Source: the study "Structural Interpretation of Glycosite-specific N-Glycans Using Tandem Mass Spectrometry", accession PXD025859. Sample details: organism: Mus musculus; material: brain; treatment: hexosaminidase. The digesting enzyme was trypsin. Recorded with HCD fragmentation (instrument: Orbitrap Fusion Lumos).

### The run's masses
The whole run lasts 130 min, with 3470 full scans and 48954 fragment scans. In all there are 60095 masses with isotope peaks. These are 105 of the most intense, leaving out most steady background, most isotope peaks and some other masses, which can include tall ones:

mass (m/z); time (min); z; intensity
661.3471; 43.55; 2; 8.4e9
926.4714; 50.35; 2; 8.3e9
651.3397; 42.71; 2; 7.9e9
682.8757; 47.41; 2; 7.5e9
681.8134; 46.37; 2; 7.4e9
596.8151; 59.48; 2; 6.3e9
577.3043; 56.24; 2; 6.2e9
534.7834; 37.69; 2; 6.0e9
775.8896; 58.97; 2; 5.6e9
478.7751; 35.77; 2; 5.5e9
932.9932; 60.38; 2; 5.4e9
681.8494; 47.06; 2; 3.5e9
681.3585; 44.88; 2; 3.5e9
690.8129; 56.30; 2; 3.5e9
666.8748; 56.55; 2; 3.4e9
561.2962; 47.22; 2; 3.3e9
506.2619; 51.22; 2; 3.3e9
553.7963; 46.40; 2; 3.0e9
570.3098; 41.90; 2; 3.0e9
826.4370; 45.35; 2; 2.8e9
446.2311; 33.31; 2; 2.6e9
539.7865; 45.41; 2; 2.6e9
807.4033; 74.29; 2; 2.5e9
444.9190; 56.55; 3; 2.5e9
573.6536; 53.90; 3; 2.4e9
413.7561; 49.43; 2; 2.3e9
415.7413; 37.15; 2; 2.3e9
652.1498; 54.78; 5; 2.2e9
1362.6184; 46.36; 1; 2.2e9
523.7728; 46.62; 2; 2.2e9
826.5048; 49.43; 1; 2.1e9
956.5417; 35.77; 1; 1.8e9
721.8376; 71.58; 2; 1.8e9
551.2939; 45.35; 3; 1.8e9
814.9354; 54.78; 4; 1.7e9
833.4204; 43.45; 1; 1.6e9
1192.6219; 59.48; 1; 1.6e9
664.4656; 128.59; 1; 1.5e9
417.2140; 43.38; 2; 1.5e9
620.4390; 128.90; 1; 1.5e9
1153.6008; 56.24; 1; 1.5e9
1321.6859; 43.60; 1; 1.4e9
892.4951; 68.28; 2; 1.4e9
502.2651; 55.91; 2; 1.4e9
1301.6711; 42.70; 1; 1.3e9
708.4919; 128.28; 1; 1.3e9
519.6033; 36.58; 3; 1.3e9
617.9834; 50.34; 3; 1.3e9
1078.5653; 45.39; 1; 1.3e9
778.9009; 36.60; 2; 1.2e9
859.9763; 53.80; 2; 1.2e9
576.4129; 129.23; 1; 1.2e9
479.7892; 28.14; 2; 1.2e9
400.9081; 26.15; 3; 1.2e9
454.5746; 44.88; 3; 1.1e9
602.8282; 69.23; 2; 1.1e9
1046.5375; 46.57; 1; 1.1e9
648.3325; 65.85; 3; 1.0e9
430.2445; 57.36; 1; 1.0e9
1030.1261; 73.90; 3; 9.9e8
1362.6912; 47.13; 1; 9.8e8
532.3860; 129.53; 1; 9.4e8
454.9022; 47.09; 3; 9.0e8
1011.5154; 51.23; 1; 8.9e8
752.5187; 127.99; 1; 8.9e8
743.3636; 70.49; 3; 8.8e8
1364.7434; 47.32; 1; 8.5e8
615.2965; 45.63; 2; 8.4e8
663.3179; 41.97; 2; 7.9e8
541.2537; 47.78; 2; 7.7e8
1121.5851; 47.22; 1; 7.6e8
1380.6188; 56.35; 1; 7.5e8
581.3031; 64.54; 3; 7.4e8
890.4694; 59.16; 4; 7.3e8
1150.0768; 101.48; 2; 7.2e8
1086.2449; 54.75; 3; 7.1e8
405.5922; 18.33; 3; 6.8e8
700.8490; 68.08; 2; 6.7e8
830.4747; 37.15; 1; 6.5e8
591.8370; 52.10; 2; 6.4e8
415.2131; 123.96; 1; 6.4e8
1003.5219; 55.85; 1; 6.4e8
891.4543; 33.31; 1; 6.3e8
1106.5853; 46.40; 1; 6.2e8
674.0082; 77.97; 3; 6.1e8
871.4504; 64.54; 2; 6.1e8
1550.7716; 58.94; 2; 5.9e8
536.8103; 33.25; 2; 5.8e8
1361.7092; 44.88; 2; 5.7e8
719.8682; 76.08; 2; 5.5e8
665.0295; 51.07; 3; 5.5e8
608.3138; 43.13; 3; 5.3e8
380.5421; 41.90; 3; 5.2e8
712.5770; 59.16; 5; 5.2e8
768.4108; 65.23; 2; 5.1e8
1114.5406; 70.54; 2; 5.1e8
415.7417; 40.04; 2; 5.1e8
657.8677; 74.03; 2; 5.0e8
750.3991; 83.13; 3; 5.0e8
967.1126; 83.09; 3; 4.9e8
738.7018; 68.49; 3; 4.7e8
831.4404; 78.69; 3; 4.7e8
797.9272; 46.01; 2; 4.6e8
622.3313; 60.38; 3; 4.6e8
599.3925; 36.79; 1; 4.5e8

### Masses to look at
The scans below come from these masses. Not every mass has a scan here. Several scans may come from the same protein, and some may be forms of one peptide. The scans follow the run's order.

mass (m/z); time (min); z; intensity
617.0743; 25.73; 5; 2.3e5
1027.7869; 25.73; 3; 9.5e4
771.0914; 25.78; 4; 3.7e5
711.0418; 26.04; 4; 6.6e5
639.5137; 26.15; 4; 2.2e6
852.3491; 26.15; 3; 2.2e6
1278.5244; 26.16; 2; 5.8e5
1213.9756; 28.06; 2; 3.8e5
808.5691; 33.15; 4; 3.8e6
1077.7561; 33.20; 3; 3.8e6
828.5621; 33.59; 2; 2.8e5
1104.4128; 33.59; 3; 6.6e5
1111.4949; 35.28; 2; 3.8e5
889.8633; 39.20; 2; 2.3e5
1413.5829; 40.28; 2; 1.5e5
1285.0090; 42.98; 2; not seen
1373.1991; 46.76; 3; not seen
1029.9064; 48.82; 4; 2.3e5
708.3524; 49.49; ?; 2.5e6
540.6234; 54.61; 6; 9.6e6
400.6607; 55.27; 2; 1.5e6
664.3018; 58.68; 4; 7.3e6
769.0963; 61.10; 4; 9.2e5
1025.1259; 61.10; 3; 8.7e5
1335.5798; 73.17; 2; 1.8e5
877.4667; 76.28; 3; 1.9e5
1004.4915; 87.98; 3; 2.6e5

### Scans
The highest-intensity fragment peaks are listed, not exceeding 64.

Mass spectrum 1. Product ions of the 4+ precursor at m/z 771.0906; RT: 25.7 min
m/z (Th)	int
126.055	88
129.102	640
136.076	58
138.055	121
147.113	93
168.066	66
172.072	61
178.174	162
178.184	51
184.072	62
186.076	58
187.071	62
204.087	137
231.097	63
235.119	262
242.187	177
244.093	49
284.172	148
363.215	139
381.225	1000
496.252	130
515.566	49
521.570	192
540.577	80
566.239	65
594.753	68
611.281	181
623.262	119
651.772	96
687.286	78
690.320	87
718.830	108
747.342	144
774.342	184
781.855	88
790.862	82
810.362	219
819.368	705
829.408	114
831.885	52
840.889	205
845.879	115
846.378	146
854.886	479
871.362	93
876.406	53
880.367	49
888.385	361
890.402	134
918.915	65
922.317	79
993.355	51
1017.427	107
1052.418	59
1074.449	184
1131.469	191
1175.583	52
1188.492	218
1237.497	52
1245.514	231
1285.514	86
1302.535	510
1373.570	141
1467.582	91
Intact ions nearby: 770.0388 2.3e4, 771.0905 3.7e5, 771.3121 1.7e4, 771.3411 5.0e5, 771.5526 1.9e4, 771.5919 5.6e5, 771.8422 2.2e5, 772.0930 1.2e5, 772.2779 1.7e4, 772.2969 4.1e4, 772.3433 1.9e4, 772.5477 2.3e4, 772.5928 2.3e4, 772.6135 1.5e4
Ranking:
  LKTENAGDQHGGGGGGGSGAAGGGGGENYDDPHK	99%
From: Heterogeneous nuclear ribonucleoprotein L (Hnrnpl, Q8R081)
Interpreted peaks: {"y1-H2O": 129.102, "immonium Y": 136.076, "y1": 147.113, "int GGG": 172.072, "int GE": 187.071, "int TE": 231.097, "int PH": 235.119, "b2": 242.187, "int EN": 244.093, "y2": 284.172, "y3-H2O": 363.215, "y3": 381.225, "y4": 496.252, "y10 2+": 566.239, "y11 2+": 594.753, "y5": 611.281, "y12 2+": 623.262, "y13 2+": 651.772, "y14 2+": 687.286, "b15 2+": 690.320, "b16 2+": 718.830, "b17 2+": 747.342, "y6": 774.342, "b18-H2O 2+": 781.855, "b18 2+": 790.862, "b19-H2O 2+": 810.362, "b19 2+": 819.368, "b8": 829.408, "b20-H2O 2+": 845.879, "b20-NH3 2+": 846.378, "b20 2+": 854.886, "y7-NH3": 871.362, "y20 2+": 880.367, "y7": 888.385, "b21 2+": 890.402, "b22 2+": 918.915, "y8": 1017.427, "y9": 1074.449, "y10": 1131.469, "y11": 1188.492, "y12": 1245.514, "y13-NH3": 1285.514, "y13": 1302.535, "y14": 1373.570}

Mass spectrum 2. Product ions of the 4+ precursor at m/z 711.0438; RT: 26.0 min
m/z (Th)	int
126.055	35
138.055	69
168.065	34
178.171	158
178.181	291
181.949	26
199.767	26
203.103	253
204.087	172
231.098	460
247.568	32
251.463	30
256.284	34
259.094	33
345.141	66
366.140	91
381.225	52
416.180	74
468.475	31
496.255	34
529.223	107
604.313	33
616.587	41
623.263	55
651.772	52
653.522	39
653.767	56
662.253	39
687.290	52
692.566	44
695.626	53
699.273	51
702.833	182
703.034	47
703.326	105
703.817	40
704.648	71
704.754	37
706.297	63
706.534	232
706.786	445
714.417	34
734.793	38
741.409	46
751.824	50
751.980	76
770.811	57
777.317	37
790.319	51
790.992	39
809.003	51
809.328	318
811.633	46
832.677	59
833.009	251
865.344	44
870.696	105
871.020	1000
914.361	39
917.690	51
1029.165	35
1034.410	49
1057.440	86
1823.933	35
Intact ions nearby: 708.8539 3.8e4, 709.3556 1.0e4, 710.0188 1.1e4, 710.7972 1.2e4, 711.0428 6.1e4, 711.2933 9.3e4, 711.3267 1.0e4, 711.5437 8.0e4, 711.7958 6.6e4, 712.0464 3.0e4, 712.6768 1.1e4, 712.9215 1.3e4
Relative to scan 1, the neutral mass is about 240.19 Da lighter. Shared peaks include that scan's y3, y4, y12 2+, y13 2+ and y14 2+. Moved by the same mass, divided by the ion's charge: scan 1's b19 2+ to 699.273 (b17 2+ here), b20 2+ to 734.793 (b18 2+ here).
Ranking:
  TENAGDQ[Deamidated]HGGGGGGGSGAAGGGGGENYDDPHK	55%
  TENAGDQHGGGGGGGSGAAGGGGGENYDDPHK isolated at M+1	15%
  anything else	30%
From: Heterogeneous nuclear ribonucleoprotein L (Hnrnpl, Q8R081), if the peptide is right
Interpreted peaks (top candidate): {"a2": 203.103, "b2": 231.098, "b3": 345.141, "y3": 381.225, "b4": 416.180, "y4": 496.255, "y9-NH3 2+": 529.223, "y12 2+": 623.263, "y13 2+": 651.772, "y30 4+": 653.522, "y30 4+ 13C": 653.767, "b16-NH3 2+": 662.253, "y14 2+": 687.290, "b17 2+": 699.273, "prec-H2O 4+": 706.534, "prec-NH3 4+": 706.786, "b18 2+": 734.793, "y26 3+": 751.980, "y27 3+": 790.319, "y28 3+": 809.328, "y29 3+": 833.009, "y30 3+": 871.020, "b26 2+": 1034.410, "y9-NH3": 1057.440}

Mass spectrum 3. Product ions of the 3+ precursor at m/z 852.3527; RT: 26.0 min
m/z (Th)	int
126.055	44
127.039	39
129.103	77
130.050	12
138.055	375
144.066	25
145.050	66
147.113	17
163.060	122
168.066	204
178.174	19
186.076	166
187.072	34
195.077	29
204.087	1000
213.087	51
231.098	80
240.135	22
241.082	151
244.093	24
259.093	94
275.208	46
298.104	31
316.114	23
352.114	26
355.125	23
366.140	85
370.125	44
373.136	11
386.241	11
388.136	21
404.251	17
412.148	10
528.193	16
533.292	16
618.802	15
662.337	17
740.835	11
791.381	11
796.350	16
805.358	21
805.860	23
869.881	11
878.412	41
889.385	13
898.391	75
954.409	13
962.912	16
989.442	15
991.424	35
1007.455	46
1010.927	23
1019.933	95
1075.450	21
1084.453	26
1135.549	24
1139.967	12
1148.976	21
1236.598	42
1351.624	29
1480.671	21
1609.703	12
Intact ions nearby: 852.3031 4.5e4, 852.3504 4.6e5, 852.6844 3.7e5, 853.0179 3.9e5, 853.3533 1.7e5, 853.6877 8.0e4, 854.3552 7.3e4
Ranking:
  EEEEGGEGEEEDTKESEEEEKK	99%
From: Neurofilament light polypeptide (Nefl, P08551)
Interpreted peaks: {"y1-H2O": 129.103, "y1": 147.113, "a2": 231.098, "b2-H2O": 241.082, "int EGG": 244.093, "b2": 259.093, "y2": 275.208, "int EEG-H2O": 298.104, "int EEG": 316.114, "b3-H2O": 370.125, "int EEGG": 373.136, "y3-H2O": 386.241, "b3": 388.136, "y3": 404.251, "y4": 533.292, "y10 2+": 618.802, "y5": 662.337, "y12 2+": 740.835, "y6": 791.381, "y13-H2O 2+": 796.350, "y13 2+": 805.358, "y13 2+ 13C": 805.860, "y14 2+": 869.881, "y7": 878.412, "y15-H2O 2+": 889.385, "y15 2+": 898.391, "y16 2+": 962.912, "y8-H2O": 989.442, "y17 2+": 991.424, "y8": 1007.455, "y18-H2O 2+": 1010.927, "y18 2+": 1019.933, "y19-H2O 2+": 1075.450, "y19 2+": 1084.453, "y9": 1135.549, "y20-H2O 2+": 1139.967, "y20 2+": 1148.976, "y10": 1236.598, "y11": 1351.624, "y12": 1480.671, "y13": 1609.703}

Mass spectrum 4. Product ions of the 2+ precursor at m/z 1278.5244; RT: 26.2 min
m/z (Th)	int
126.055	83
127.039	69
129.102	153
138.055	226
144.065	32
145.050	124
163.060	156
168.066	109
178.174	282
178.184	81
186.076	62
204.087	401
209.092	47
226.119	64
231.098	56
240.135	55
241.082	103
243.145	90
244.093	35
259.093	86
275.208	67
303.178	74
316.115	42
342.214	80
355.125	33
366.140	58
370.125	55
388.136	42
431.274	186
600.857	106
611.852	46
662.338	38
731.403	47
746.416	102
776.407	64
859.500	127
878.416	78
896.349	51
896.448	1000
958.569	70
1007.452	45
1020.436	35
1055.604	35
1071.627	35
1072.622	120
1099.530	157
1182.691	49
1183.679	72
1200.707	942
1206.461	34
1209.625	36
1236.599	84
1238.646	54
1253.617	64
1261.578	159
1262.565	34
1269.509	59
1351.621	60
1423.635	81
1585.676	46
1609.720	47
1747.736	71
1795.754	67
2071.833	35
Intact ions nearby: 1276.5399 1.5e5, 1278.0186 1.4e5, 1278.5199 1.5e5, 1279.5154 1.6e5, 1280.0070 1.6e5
Ranking:
  EEEEGGEGEEEDTKESEEEEKK isolated at M+1	90%
From: Neurofilament light polypeptide (Nefl, P08551)
Interpreted peaks: {"y1-H2O": 129.102, "a2": 231.098, "b2-H2O": 241.082, "b2": 259.093, "y2": 275.208, "b3-H2O": 370.125, "b3": 388.136, "y5": 662.338, "y7": 878.416, "y8": 1007.452, "y10": 1236.599, "prec-NH3 2+": 1269.509, "y11": 1351.621, "y13": 1609.720, "y15": 1795.754}

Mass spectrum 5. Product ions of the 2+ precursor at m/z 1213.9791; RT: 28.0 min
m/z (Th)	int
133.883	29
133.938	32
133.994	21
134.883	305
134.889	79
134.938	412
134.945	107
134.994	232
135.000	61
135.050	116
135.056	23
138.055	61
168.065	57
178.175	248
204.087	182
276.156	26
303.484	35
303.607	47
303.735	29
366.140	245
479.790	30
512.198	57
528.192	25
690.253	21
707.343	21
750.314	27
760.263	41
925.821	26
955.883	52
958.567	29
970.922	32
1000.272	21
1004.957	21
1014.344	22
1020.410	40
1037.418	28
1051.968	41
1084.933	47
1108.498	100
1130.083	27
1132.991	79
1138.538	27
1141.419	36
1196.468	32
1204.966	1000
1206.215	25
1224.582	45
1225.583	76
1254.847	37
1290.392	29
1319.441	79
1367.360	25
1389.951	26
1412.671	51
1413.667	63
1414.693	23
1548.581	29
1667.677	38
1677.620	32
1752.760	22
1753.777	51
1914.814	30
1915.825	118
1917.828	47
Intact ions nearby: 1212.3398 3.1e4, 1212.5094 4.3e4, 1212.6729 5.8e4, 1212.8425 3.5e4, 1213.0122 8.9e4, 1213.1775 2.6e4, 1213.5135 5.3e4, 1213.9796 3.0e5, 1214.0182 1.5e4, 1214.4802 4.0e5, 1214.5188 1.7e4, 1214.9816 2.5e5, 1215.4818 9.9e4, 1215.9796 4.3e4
Compared with scan 3, the neutral mass is about 128.09 Da lighter. Moved by the same mass, divided by the ion's charge: scan 3's y3 to 276.156 (y2 here), y7 to 750.314 (y6 here), y10 to 1108.498 (y9 here), y18 2+ to 955.883 (y17 2+ here), y19 2+ to 1020.410 (y18 2+ here).
Ranking:
  EEEEGGEGEEEDTKESEEEEK	90%
From: Neurofilament light polypeptide (Nefl, P08551)
Interpreted peaks: {"y2": 276.156, "y6": 750.314, "b7": 760.263, "y17 2+": 955.883, "y18 2+": 1020.410, "y19 2+": 1084.933, "y9": 1108.498, "prec-H2O 2+": 1204.966, "b12": 1319.441, "b14": 1548.581, "y14": 1667.677, "b15": 1677.620}

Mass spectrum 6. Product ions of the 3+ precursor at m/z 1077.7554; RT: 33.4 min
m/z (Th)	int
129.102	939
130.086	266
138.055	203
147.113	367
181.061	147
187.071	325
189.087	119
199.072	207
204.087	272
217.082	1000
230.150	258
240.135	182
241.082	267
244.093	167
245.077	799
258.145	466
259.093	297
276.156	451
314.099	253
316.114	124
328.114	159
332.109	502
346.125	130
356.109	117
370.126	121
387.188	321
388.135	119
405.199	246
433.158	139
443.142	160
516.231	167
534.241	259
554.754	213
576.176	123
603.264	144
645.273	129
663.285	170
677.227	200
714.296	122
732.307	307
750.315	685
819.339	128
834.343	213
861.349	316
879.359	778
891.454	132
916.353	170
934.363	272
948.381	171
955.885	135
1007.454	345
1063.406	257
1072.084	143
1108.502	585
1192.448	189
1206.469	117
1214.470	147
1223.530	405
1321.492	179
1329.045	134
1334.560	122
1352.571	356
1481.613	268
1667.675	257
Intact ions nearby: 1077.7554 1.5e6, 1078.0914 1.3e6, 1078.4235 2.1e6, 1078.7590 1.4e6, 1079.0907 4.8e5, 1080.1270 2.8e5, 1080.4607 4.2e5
Against scan 5, this peptide measures about 804.30 Da heavier. Shared peaks include that scan's y2, y6, y9, y14 and y17 2+.
Ranking:
  DESEDTKEEEEGGEGEEEDTKESEEEEK	99%
From: Neurofilament light polypeptide (Nefl, P08551)
Interpreted peaks: {"y1-H2O": 129.102, "y1-NH3": 130.086, "y1": 147.113, "int EG": 187.071, "a2": 217.082, "int TK": 230.150, "int EE-H2O": 241.082, "int EGG": 244.093, "b2": 245.077, "y2-H2O": 258.145, "int EE": 259.093, "y2": 276.156, "b3-H2O": 314.099, "int EEG": 316.114, "int ESE-H2O": 328.114, "b3": 332.109, "int ESE": 346.125, "int EEE-H2O": 370.126, "y3-H2O": 387.188, "int EEE": 388.135, "y3": 405.199, "int SEDT": 433.158, "b4-H2O": 443.142, "y4-H2O": 516.231, "y4": 534.241, "y9 2+": 554.754, "b5": 576.176, "y10-H2O 2+": 603.264, "y5-H2O": 645.273, "y5": 663.285, "b6": 677.227, "y6-H2O": 732.307, "y6": 750.315, "y14 2+": 834.343, "y7-H2O": 861.349, "y7": 879.359, "b8-H2O": 916.353, "b8": 934.363, "y17 2+": 955.885, "y8": 1007.454, "b9": 1063.406, "prec-NH3 3+": 1072.084, "y9": 1108.502, "b10": 1192.448, "y10": 1223.530, "b11": 1321.492, "y11-H2O": 1334.560, "y11": 1352.571, "y12": 1481.613, "y14": 1667.675}

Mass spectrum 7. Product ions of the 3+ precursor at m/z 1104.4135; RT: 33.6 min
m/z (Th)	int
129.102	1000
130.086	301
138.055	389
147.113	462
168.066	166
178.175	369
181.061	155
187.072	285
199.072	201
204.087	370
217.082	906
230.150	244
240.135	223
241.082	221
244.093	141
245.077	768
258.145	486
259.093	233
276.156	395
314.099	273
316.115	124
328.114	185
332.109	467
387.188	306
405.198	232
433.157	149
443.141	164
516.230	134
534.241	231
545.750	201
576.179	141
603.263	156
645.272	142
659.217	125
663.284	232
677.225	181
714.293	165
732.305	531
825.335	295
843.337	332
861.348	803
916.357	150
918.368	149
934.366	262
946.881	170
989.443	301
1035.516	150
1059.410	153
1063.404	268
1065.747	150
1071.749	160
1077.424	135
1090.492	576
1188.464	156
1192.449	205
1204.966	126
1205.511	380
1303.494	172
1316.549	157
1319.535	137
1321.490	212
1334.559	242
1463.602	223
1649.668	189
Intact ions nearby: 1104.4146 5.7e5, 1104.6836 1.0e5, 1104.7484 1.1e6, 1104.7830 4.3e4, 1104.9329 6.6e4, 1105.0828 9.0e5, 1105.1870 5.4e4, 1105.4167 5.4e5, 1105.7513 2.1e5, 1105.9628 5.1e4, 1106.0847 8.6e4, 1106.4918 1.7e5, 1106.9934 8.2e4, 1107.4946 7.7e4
Relative to scan 6, the neutral mass is about 79.97 Da heavier. Recurring here: scan 6's b9, b10, b11, y1, y2, y3, y4 and y5. Moved by the same mass: that scan's y9 to 1188.464, y10 to 1303.494.
Ranking:
  DESEDTKEEEEGGEGEEEDTKES[Phospho]EEEEK	98%
From: Neurofilament light polypeptide (Nefl, P08551)
Interpreted peaks: {"y1-H2O": 129.102, "y1-NH3": 130.086, "y1": 147.113, "int EG": 187.072, "a2": 217.082, "int TK": 230.150, "int EE-H2O": 241.082, "int EGG": 244.093, "b2": 245.077, "y2-H2O": 258.145, "int EE": 259.093, "y2": 276.156, "b3-H2O": 314.099, "int EEG": 316.115, "b3": 332.109, "y3-H2O": 387.188, "y3": 405.198, "int SEDT": 433.157, "b4-H2O": 443.141, "y4-H2O": 516.230, "y4": 534.241, "y9-H3PO4 2+": 545.750, "b5": 576.179, "y10-H3PO4 2+": 603.263, "y5-H2O": 645.272, "b6-H2O": 659.217, "y5": 663.284, "b6": 677.225, "y6-H3PO4": 732.305, "y14-H3PO4 2+": 825.335, "y7-H3PO4": 861.348, "b8-H2O": 916.357, "y16-H3PO4 2+": 918.368, "b8": 934.366, "y17-H3PO4 2+": 946.881, "y8-H3PO4": 989.443, "b9": 1063.404, "prec-H3PO4 3+": 1071.749, "y9-H3PO4": 1090.492, "y9": 1188.464, "b10": 1192.449, "y21-H3PO4 2+": 1204.966, "y10-H3PO4": 1205.511, "y10": 1303.494, "y23-H3PO4 2+": 1319.535, "b11": 1321.490, "y11-H3PO4": 1334.559, "y12-H3PO4": 1463.602, "y14-H3PO4": 1649.668}

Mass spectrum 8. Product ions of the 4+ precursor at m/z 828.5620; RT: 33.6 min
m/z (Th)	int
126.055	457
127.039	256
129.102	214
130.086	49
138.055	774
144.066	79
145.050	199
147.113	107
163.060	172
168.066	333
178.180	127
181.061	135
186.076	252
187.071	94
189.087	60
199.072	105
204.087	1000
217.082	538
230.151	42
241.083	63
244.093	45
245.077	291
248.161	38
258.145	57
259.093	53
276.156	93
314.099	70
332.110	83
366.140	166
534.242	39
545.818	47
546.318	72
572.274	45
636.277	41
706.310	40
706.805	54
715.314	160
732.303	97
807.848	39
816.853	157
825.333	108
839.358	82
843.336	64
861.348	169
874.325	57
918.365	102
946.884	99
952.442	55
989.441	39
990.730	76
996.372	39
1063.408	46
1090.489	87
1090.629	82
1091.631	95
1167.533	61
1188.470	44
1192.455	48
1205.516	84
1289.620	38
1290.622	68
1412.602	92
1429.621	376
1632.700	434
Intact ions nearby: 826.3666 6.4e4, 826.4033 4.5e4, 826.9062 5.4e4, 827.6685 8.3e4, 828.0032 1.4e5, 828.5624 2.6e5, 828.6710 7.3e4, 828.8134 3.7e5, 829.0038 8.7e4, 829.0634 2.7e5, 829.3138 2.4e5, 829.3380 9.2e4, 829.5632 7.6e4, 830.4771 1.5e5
The same neutral mass as scan 7, at another charge and at about the same time. Recurring here: that scan's b2, b3, b9, b10, y1, y2, y4 and y9.
Ranking:
  DESEDTKEEEEGGEGEEEDTKES[Phospho]EEEEK	95%
From: Neurofilament light polypeptide (Nefl, P08551)
Interpreted peaks: {"y1-H2O": 129.102, "y1-NH3": 130.086, "y1": 147.113, "a2": 217.082, "int EGG": 244.093, "b2": 245.077, "y2-H2O": 258.145, "y2": 276.156, "b3-H2O": 314.099, "b3": 332.110, "y4": 534.242, "y6-H3PO4": 732.303, "y14-H3PO4 2+": 825.333, "y7-H3PO4": 861.348, "y14 2+": 874.325, "y16-H3PO4 2+": 918.365, "y17-H3PO4 2+": 946.884, "y8-H3PO4": 989.441, "b9": 1063.408, "y9-H3PO4": 1090.489, "y9": 1188.470, "b10": 1192.455, "y10-H3PO4": 1205.516}

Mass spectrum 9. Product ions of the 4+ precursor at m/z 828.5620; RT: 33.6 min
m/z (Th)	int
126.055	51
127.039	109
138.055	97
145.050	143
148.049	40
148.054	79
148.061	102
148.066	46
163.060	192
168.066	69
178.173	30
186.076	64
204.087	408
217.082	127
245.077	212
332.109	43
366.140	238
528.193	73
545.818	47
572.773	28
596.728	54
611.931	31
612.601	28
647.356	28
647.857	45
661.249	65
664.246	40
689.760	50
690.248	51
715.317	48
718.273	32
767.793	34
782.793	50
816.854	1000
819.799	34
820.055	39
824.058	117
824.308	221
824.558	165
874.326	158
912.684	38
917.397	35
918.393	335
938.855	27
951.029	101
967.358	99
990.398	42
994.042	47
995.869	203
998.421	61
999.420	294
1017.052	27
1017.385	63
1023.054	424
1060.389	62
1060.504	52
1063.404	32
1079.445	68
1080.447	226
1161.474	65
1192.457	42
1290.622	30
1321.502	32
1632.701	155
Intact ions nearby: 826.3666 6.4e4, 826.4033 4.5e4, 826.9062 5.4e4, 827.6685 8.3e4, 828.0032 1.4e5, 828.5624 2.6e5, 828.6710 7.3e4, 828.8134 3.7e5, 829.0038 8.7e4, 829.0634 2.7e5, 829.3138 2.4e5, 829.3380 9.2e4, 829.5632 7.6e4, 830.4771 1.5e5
Same precursor as scan 8 and at about the same time. Recurring here: that scan's b2, b3, b9, b10 and y14 2+.
Ranking:
  DESEDTKEEEEGGEGEEEDTKES[Phospho]EEEEK	65%
  DESEDTKEEEEGGEGEEEDT[Phospho]KESEEEEK	15%
  anything else	20%
From: Neurofilament light polypeptide (Nefl, P08551), if the peptide is right
Interpreted peaks (top candidate): {"a2": 217.082, "b2": 245.077, "b3": 332.109, "b10 2+": 596.728, "b11 2+": 661.249, "y17 3+": 664.246, "b12 2+": 689.760, "b13 2+": 718.273, "b14 2+": 782.793, "prec-H2O 4+": 824.058, "prec-NH3 4+": 824.308, "prec-NH3 4+ 13C": 824.558, "y14 2+": 874.326, "y23 3+": 912.684, "y15 2+": 938.855, "y24 3+": 951.029, "y16 2+": 967.358, "y25 3+": 994.042, "y17 2+": 995.869, "y26 3+": 1023.054, "y18 2+": 1060.389, "b9": 1063.404, "b10": 1192.457, "b11": 1321.502}

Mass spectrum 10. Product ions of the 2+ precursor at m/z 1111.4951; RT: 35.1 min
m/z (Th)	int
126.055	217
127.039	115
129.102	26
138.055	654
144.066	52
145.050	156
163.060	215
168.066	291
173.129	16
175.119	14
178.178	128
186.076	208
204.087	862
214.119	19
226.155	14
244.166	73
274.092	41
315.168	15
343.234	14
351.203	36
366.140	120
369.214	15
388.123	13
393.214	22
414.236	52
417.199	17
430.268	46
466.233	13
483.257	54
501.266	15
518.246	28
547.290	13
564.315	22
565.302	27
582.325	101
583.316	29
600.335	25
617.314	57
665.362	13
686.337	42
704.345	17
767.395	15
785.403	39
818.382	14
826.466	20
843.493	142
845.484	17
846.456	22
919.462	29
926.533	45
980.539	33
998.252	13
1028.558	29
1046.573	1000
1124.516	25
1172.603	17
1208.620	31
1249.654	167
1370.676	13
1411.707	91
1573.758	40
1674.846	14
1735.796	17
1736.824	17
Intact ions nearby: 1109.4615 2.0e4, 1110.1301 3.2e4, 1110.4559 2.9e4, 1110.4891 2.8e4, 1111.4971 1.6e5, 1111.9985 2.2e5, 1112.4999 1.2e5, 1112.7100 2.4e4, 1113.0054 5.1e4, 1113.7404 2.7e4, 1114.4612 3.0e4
Ranking:
  TVN[Glycan:HexNAc2Hex6]VSVPK	90%
From: Lipid scramblase CLPTM1L (Clptm1l, Q8BXA5)
Interpreted peaks: {"y1-H2O": 129.102, "HexNAc fragment": 138.055, "HexNAc fragment": 144.066, "HexNAc-2H2O": 168.066, "a2": 173.129, "HexNAc-H2O": 186.076, "HexNAc": 204.087, "int VN": 214.119, "y2-H2O": 226.155, "y2": 244.166, "b3": 315.168, "y3": 343.234, "HexHexNAc": 366.140, "b4": 414.236, "y4": 430.268, "b5-H2O": 483.257, "b5": 501.266, "b6-H2O": 582.325, "b6": 600.335, "Y0": 843.493, "Y1": 1046.573, "Y2": 1249.654, "Y3": 1411.707, "Y4": 1573.758}

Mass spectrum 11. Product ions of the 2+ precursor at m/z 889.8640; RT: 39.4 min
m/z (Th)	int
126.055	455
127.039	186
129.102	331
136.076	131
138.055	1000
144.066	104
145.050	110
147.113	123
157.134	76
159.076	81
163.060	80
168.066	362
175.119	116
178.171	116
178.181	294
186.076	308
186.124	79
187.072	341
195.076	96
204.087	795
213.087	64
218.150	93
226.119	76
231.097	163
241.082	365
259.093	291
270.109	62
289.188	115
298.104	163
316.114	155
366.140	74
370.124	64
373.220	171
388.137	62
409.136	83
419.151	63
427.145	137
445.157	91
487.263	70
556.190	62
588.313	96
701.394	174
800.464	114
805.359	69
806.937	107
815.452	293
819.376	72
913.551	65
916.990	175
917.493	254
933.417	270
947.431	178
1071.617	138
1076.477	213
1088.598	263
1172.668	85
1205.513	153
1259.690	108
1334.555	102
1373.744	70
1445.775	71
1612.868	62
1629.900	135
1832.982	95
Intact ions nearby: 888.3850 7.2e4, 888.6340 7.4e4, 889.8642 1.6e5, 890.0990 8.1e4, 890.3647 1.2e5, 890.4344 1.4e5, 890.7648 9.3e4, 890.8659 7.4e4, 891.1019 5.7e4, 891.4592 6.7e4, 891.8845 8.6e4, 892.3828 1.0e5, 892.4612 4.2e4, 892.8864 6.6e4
Ranking:
  EEGEEEE[Methyl]GAEEEEAAK	20%
  EEGEEEEGAEEEE[Methyl]AAK	15%
  EEGEEEEGAE[Methyl]EEEAAK	15%
  EEGEEEEGAEE[Methyl]EEAAK	15%
  anything else	35%
From: Neurofilament light polypeptide (Nefl, P08551), if the peptide is right
Interpreted peaks (top candidate): {"y1-H2O": 129.102, "y1": 147.113, "y2": 218.150, "a2": 231.097, "b2-H2O": 241.082, "b2": 259.093, "y3": 289.188, "b3-H2O": 298.104, "b3": 316.114, "int EEE-H2O": 370.124, "int EEE": 388.137, "b4-H2O": 427.145, "b4": 445.157, "b5-H2O": 556.190, "y7": 805.359, "y9": 933.417, "y10": 1076.477, "y11": 1205.513, "y12": 1334.555}

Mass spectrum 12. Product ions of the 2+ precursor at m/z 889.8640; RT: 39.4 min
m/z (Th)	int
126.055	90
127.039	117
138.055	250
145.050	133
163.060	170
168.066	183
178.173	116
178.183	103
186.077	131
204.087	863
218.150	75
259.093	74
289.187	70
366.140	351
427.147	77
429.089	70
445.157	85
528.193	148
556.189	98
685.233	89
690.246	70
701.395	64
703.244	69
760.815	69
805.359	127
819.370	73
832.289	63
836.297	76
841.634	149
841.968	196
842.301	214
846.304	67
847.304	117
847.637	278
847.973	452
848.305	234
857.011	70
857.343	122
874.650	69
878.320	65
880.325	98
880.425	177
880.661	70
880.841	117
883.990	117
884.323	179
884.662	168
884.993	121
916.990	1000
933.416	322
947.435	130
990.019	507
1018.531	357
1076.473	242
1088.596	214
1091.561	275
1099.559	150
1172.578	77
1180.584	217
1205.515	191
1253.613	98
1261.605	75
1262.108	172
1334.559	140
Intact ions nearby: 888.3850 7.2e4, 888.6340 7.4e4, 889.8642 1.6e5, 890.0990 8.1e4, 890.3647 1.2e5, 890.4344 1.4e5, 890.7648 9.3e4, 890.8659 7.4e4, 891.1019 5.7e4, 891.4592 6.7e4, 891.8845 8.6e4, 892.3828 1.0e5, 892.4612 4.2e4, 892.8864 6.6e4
Ranking:
  EEGEEEE[Methyl]GAEEEEAAK	35%
  EEGEEEEGAEEEE[Methyl]AAK	15%
  EEGEEEEGAE[Methyl]EEEAAK	10%
  EEGEEEEGAEE[Methyl]EEAAK	10%
  anything else	30%
From: Neurofilament light polypeptide (Nefl, P08551), if the peptide is right
Interpreted peaks (top candidate): {"y2": 218.150, "b2": 259.093, "y3": 289.187, "b4-H2O": 427.147, "b4": 445.157, "b5-H2O": 556.189, "b6-H2O": 685.233, "b6": 703.244, "y14 2+": 760.815, "y7": 805.359, "b7": 846.304, "y9": 933.416, "y10": 1076.473, "y11": 1205.515, "y12": 1334.559}

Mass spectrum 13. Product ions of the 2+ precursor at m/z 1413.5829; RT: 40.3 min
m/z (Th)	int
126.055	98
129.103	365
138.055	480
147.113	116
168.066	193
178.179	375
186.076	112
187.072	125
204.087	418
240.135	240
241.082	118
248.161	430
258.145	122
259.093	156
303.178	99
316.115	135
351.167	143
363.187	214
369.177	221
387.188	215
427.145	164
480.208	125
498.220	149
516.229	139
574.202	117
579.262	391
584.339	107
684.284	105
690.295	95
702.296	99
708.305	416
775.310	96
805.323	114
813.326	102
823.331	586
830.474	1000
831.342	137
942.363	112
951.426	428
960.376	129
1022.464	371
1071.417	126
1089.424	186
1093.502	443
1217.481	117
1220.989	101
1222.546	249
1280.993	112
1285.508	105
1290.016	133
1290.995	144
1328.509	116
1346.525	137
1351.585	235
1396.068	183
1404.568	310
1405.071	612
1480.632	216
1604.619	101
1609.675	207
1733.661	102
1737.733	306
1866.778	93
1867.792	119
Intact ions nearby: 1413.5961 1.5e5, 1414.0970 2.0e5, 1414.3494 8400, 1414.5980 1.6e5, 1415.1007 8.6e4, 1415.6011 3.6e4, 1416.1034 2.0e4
Ranking:
  EKEEGEEEEGAEEEEAAKDESEDTK	99%
From: Neurofilament light polypeptide (Nefl, P08551)
Interpreted peaks: {"y1-H2O": 129.103, "y1": 147.113, "int EG": 187.072, "b2-H2O": 240.135, "int EE-H2O": 241.082, "y2": 248.161, "b2": 258.145, "int EE": 259.093, "int EEG": 316.115, "y3": 363.187, "b3-H2O": 369.177, "b3": 387.188, "b4-H2O": 498.220, "b4": 516.229, "y5": 579.262, "b6-H2O": 684.284, "y6-H2O": 690.295, "b6": 702.296, "y6": 708.305, "y7-H2O": 805.323, "b7-H2O": 813.326, "y7": 823.331, "b7": 831.342, "b8-H2O": 942.363, "y8": 951.426, "b8": 960.376, "y9": 1022.464, "b9-H2O": 1071.417, "b9": 1089.424, "y10": 1093.502, "b11": 1217.481, "y11": 1222.546, "b23-H2O 2+": 1280.993, "b12-H2O": 1328.509, "b12": 1346.525, "y12": 1351.585, "prec-H2O 2+": 1404.568, "prec-NH3 2+": 1405.071, "y13": 1480.632, "b14": 1604.619, "y14": 1609.675, "b15": 1733.661, "y16": 1737.733, "y17": 1866.778, "y17 13C": 1867.792}

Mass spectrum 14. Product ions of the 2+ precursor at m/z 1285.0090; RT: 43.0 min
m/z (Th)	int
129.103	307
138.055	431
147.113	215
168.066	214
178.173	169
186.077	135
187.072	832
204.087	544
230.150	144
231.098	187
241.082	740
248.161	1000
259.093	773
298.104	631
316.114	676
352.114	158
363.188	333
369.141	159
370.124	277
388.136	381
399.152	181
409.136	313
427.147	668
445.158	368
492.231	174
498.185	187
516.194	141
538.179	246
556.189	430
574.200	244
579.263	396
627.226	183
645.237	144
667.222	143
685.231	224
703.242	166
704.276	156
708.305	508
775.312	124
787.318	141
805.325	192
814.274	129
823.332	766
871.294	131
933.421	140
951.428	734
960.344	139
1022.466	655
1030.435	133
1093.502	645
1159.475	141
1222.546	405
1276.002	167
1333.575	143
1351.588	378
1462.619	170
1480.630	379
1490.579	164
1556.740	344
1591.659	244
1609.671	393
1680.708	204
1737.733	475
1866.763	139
Compared with scan 13, this peptide measures about 257.15 Da lighter. Shared peaks include scan 13's y9, y10, y11, y12, y13, y14, y16 and y17. Moved by the same mass: scan 13's b6 to 445.158 (b4 here), b7 to 574.200 (b5 here), b8 to 703.242 (b6 here), b11 to 960.344 (b9 here).
Ranking:
  EEGEEEEGAEEEEAAKDESEDTK	99%
From: Neurofilament light polypeptide (Nefl, P08551)
Interpreted peaks: {"y1-H2O": 129.103, "y1": 147.113, "int EG": 187.072, "y2-H2O": 230.150, "a2": 231.098, "b2-H2O": 241.082, "y2": 248.161, "b2": 259.093, "b3-H2O": 298.104, "b3": 316.114, "y3": 363.188, "int EEE-H2O": 370.124, "int EEE": 388.136, "b4-H2O": 427.147, "b4": 445.158, "y4": 492.231, "b5-H2O": 556.189, "b5": 574.200, "y5": 579.263, "b6-H2O": 685.231, "b6": 703.242, "y6": 708.305, "b7-H2O": 814.274, "y7": 823.332, "b8-H2O": 871.294, "y8-H2O": 933.421, "y8": 951.428, "b9": 960.344, "y9": 1022.466, "y10": 1093.502, "y11": 1222.546, "prec-H2O 2+": 1276.002, "y12-H2O": 1333.575, "y12": 1351.588, "y13-H2O": 1462.619, "y13": 1480.630, "y14-H2O": 1591.659, "y14": 1609.671, "y15": 1680.708, "y16": 1737.733, "y17": 1866.763}

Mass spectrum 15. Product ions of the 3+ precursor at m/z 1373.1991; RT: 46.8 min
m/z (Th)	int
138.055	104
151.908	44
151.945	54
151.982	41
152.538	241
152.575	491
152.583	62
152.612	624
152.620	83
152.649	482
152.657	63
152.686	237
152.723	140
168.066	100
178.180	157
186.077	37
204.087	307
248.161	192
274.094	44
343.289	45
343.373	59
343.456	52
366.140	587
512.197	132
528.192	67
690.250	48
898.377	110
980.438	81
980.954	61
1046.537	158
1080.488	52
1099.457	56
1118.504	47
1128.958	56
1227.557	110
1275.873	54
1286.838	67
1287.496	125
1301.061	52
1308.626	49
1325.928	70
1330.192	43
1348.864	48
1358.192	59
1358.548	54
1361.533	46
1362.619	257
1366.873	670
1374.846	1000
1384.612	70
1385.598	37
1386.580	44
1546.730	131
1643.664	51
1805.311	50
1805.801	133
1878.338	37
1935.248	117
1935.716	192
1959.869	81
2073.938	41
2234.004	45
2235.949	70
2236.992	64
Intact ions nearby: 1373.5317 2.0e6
Ranking:
  EEGEEEEGAEEEEAAKDESEDTKEEEEGGEGEEEDTK isolated at M+1	45%
  anything else	55%
From: Neurofilament light polypeptide (Nefl, P08551), if the peptide is right
Interpreted peaks: {"y2": 248.161, "y16 2+": 898.377, "y35 3+": 1286.838, "prec-H2O 3+": 1366.873, "b35 2+": 1935.248}

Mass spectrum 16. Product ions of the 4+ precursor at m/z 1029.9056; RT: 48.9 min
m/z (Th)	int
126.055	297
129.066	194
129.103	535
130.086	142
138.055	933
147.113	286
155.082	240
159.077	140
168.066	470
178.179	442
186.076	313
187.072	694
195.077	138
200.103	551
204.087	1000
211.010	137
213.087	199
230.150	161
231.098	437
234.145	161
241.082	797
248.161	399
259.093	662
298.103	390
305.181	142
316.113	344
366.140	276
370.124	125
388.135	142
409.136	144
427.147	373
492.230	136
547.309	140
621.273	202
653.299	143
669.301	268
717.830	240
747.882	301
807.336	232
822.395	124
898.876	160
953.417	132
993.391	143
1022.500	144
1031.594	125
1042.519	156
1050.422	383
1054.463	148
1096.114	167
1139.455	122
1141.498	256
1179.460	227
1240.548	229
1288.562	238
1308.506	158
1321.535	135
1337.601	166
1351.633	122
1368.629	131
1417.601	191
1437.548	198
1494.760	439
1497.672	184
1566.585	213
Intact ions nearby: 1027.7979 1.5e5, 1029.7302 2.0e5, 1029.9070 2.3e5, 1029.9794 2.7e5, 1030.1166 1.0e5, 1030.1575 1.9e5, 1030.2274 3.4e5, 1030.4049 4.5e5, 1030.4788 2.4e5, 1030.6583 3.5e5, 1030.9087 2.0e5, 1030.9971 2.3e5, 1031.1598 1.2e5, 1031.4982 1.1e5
Against scan 14, this peptide measures about 1547.59 Da heavier. Recurring here: scan 14's b2, b3, y1, y2 and y4.
Ranking:
  EEGEEEEGAEEEEAAKDESEDTKEEEEGGEGEEEDTK	90%
From: Neurofilament light polypeptide (Nefl, P08551)
Interpreted peaks: {"y1-H2O": 129.103, "y1-NH3": 130.086, "y1": 147.113, "y2-H2O": 230.150, "a2": 231.098, "b2-H2O": 241.082, "y2": 248.161, "b2": 259.093, "b3-H2O": 298.103, "b3": 316.113, "int EEE-H2O": 370.124, "int EEE": 388.135, "b4-H2O": 427.147, "y4": 492.230, "y5": 621.273, "y7": 807.336, "y9": 993.391, "y10": 1050.422, "y11": 1179.460, "y12": 1308.506, "y13": 1437.548, "y14": 1566.585}

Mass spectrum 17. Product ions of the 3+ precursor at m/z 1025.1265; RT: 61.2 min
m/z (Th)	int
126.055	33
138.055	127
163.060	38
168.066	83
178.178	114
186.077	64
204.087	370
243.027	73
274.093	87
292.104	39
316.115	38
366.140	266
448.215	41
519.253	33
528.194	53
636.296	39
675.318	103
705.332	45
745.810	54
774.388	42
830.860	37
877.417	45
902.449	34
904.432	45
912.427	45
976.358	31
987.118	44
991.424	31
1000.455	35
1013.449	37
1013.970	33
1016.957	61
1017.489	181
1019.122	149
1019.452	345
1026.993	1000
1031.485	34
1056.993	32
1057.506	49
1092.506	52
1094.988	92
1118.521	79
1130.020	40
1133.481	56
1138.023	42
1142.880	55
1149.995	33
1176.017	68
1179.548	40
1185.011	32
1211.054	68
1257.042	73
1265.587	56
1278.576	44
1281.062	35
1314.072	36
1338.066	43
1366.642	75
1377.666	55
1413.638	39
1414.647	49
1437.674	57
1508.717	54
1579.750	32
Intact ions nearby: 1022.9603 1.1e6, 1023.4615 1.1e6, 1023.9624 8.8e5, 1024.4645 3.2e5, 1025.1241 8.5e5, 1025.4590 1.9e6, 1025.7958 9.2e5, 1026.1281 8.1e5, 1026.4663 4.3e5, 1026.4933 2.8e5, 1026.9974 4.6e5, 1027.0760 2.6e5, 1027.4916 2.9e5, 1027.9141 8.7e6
Ranking:
  DEALEDEDSKKDDGISFSSQTAWAGSER	90%
From: Eukaryotic translation initiation factor 2 subunit 2 (Eif2s2, Q99L45)
Interpreted peaks: {"b3": 316.115, "y4": 448.215, "y5": 519.253, "y6": 705.332, "b13 2+": 745.810, "b15 2+": 830.860, "y8": 877.417, "b18 2+": 991.424, "prec-H2O 3+": 1019.122, "prec-NH3 3+": 1019.452, "y19-NH3 2+": 1026.993, "y10": 1092.506, "b22-H2O 2+": 1176.017, "y11": 1179.548, "b22 2+": 1185.011, "y24-H2O 2+": 1314.072, "y13": 1413.638, "y13 13C": 1414.647, "y14-H2O": 1508.717}

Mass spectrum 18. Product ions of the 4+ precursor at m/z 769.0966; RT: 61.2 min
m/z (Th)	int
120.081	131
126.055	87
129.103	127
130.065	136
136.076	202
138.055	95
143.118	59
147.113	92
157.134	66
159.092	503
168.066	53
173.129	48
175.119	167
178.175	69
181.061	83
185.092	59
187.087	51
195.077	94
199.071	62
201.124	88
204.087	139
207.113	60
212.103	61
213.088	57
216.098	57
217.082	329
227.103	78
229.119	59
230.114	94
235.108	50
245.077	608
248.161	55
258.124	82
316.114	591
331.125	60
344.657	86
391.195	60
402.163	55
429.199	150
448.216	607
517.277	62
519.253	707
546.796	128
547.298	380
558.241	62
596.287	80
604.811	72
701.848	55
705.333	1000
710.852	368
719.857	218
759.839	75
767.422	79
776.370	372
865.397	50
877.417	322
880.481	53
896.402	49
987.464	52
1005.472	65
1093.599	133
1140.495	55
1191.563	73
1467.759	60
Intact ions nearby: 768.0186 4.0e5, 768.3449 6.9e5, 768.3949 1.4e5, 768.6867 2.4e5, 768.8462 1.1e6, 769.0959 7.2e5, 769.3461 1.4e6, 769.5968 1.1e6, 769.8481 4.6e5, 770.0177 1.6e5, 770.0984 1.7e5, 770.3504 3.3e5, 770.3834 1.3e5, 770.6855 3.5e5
Same neutral mass as scan 17, in a different charge state and at about the same time. Shared peaks include that scan's b3, y4, y5, y6 and y8.
Ranking:
  DEALEDEDSKKDDGISFSSQTAWAGSER	90%
From: Eukaryotic translation initiation factor 2 subunit 2 (Eif2s2, Q99L45)
Interpreted peaks: {"immonium F": 120.081, "immonium W": 159.092, "int IS-CO": 173.129, "y1": 175.119, "int IS": 201.124, "int SF-CO": 207.113, "int QT-H2O": 212.103, "y4-NH3 2+": 216.098, "a2": 217.082, "int QT": 230.114, "int SF": 235.108, "b2": 245.077, "int AW": 258.124, "b3": 316.114, "y6-NH3 2+": 344.657, "y3": 391.195, "b4": 429.199, "y4": 448.216, "y5": 519.253, "b5": 558.241, "y6": 705.333, "y7": 776.370, "y8": 877.417, "y9-H2O": 987.464, "y9": 1005.472, "b21-H2O 2+": 1140.495}

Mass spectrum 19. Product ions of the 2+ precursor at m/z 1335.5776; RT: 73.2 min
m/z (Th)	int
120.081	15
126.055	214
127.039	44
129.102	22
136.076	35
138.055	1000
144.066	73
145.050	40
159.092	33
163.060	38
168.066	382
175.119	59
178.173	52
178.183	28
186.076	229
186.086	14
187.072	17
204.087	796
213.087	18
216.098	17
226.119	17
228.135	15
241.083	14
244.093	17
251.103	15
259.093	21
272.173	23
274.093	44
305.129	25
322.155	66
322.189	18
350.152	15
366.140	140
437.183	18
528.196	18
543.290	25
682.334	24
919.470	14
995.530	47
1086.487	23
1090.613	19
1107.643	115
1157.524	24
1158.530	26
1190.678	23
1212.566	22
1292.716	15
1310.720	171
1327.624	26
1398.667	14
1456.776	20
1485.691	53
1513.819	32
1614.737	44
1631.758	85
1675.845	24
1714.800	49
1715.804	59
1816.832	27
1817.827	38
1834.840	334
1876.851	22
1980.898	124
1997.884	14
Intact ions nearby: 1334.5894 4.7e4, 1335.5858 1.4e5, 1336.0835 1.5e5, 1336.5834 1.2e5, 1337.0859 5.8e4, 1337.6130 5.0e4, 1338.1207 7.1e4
Ranking:
  WYSAGLASNSSWFR carrying about 1038 Da of N-glycan of unsettled composition	90%
From: Prostaglandin-H2 D-isomerase (Ptgds, O09114)
Interpreted peaks: {"immonium F": 120.081, "immonium Y": 136.076, "HexNAc fragment": 138.055, "HexNAc fragment": 144.066, "immonium W": 159.092, "HexNAc-2H2O": 168.066, "y1": 175.119, "HexNAc-H2O": 186.076, "HexNAc": 204.087, "int SAG": 216.098, "int YS": 251.103, "a2": 322.155, "y2": 322.189, "b2": 350.152, "HexHexNAc": 366.140, "b3": 437.183, "Hex2HexNAc": 528.196, "y5": 682.334, "Y0": 1631.758, "Y1": 1834.840, "Y1+Fuc": 1980.898}

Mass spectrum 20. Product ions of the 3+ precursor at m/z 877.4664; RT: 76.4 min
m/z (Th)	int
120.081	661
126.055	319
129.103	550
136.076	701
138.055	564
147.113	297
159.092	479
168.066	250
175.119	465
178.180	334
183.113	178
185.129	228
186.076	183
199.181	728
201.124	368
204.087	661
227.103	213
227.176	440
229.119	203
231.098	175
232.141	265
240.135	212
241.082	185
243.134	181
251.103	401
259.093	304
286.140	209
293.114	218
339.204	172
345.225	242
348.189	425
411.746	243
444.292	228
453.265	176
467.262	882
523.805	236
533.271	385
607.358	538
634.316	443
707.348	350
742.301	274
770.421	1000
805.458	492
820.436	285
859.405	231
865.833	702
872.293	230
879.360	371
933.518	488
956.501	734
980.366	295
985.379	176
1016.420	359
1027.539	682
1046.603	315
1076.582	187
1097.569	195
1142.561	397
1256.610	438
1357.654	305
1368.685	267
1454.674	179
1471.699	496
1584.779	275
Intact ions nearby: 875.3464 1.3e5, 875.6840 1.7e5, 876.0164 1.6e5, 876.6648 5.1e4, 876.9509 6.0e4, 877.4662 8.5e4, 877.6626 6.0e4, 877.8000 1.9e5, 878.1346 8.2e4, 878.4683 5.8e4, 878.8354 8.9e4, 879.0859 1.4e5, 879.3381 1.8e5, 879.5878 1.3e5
Ranking:
  M[Oxidation]DFLLALLLGSSLYLQAAAEFDGR	60%
  anything else	40%
From: Nephronectin (NPNT, A0AAA9SAW4, Bos taurus), if the peptide is right
Interpreted peaks: {"immonium F": 120.081, "immonium Y": 136.076, "y1": 175.119, "y2": 232.141, "b6": 707.348, "b7": 820.436, "b8": 933.518, "b9": 1046.603, "y15": 1584.779}

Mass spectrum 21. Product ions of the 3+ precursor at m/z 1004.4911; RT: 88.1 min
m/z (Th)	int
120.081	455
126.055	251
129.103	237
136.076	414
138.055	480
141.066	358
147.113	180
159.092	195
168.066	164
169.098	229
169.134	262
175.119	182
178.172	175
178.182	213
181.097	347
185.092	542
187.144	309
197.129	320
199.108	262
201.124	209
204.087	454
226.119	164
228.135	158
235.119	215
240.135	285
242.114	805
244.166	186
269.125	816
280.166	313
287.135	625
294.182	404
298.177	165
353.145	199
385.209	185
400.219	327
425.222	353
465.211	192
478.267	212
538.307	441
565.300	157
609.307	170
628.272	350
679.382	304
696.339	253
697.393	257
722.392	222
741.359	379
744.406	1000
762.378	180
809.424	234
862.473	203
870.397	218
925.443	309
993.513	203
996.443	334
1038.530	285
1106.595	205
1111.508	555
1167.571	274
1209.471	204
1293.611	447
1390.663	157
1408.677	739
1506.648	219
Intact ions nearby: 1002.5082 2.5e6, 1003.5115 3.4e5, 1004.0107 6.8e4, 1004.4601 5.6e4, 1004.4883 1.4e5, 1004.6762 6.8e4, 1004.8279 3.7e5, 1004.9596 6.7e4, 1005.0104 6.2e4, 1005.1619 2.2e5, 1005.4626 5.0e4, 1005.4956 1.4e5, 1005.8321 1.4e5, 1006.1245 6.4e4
Ranking:
  GTQLPTVSPSPPVMIPTVPHTEYIEGS[Phospho]P	85%
  anything else	15%
From: Microtubule-associated protein 6 (Map6, Q7TSJ2)
Interpreted peaks: {"immonium Y": 136.076, "b2-H2O": 141.066, "y2-H3PO4": 185.092, "y3-H3PO4": 242.114, "b3-H2O": 269.125, "int PTV-H2O": 280.166, "b3": 287.135, "int PPV": 294.182, "int PTV": 298.177, "int PTVS": 385.209, "b4": 400.219, "int PPVM": 425.222, "int PHTE": 465.211, "int PSPPV": 478.267, "int PPVMI": 538.307, "int PSPPVM": 609.307, "int PHTEY": 628.272, "b7-H2O": 679.382, "b7": 697.393, "int PHTEYI": 741.359, "y16 2+": 925.443, "y10-H3PO4": 1111.508, "y10": 1209.471, "y13-H3PO4": 1408.677, "y13": 1506.648}

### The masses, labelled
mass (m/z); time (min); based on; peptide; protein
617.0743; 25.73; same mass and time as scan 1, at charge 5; LKTENAGDQHGGGGGGGSGAAGGGGGENYDDPHK; Hnrnpl
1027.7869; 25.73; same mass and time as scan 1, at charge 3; LKTENAGDQHGGGGGGGSGAAGGGGGENYDDPHK; Hnrnpl
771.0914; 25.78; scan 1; LKTENAGDQHGGGGGGGSGAAGGGGGENYDDPHK; Hnrnpl
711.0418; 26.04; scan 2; TENAGDQ[Deamidated]HGGGGGGGSGAAGGGGGENYDDPHK (uncertain); Hnrnpl, if the peptide is right
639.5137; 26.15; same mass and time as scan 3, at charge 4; EEEEGGEGEEEDTKESEEEEKK; Nefl
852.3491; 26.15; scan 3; EEEEGGEGEEEDTKESEEEEKK; Nefl
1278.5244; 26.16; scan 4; EEEEGGEGEEEDTKESEEEEKK isolated at M+1; Nefl
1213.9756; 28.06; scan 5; EEEEGGEGEEEDTKESEEEEK; Nefl
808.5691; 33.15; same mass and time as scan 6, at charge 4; DESEDTKEEEEGGEGEEEDTKESEEEEK; Nefl
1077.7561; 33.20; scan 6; DESEDTKEEEEGGEGEEEDTKESEEEEK; Nefl
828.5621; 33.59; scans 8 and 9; DESEDTKEEEEGGEGEEEDTKES[Phospho]EEEEK; Nefl
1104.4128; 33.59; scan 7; DESEDTKEEEEGGEGEEEDTKES[Phospho]EEEEK; Nefl
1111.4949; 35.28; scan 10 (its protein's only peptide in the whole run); TVN[Glycan:HexNAc2Hex6]VSVPK; Clptm1l (rests on one peptide)
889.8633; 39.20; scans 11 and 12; EEGEEEE[Methyl]GAEEEEAAK (only a guess); Nefl, if the peptide is right
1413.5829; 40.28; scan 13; EKEEGEEEEGAEEEEAAKDESEDTK; Nefl
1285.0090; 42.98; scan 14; EEGEEEEGAEEEEAAKDESEDTK; Nefl
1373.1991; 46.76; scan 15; EEGEEEEGAEEEEAAKDESEDTKEEEEGGEGEEEDTK isolated at M+1 (only a guess); Nefl, if the peptide is right
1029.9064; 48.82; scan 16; EEGEEEEGAEEEEAAKDESEDTKEEEEGGEGEEEDTK; Nefl
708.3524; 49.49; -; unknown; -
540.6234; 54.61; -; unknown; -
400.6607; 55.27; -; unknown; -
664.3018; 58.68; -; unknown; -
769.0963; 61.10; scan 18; DEALEDEDSKKDDGISFSSQTAWAGSER; Eif2s2
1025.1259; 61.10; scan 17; DEALEDEDSKKDDGISFSSQTAWAGSER; Eif2s2
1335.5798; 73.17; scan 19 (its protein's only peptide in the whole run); WYSAGLASNSSWFR with an N-glycan of about 1038 Da, composition not settled; Ptgds (rests on one peptide)
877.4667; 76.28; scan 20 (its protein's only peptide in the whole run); M[Oxidation]DFLLALLLGSSLYLQAAAEFDGR (uncertain); NPNT, if the peptide is right (rests on one peptide)
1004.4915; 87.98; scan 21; GTQLPTVSPSPPVMIPTVPHTEYIEGS[Phospho]P; Map6

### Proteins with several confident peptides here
- Scans 3, 4, 5, 6, 7, 8, 13, 14 and 16: 6 peptides of Neurofilament light polypeptide (Nefl, P08551). These scans cover residues 483-529 of its 543 residues. Scans 9, 11, 12 and 15 may belong here too.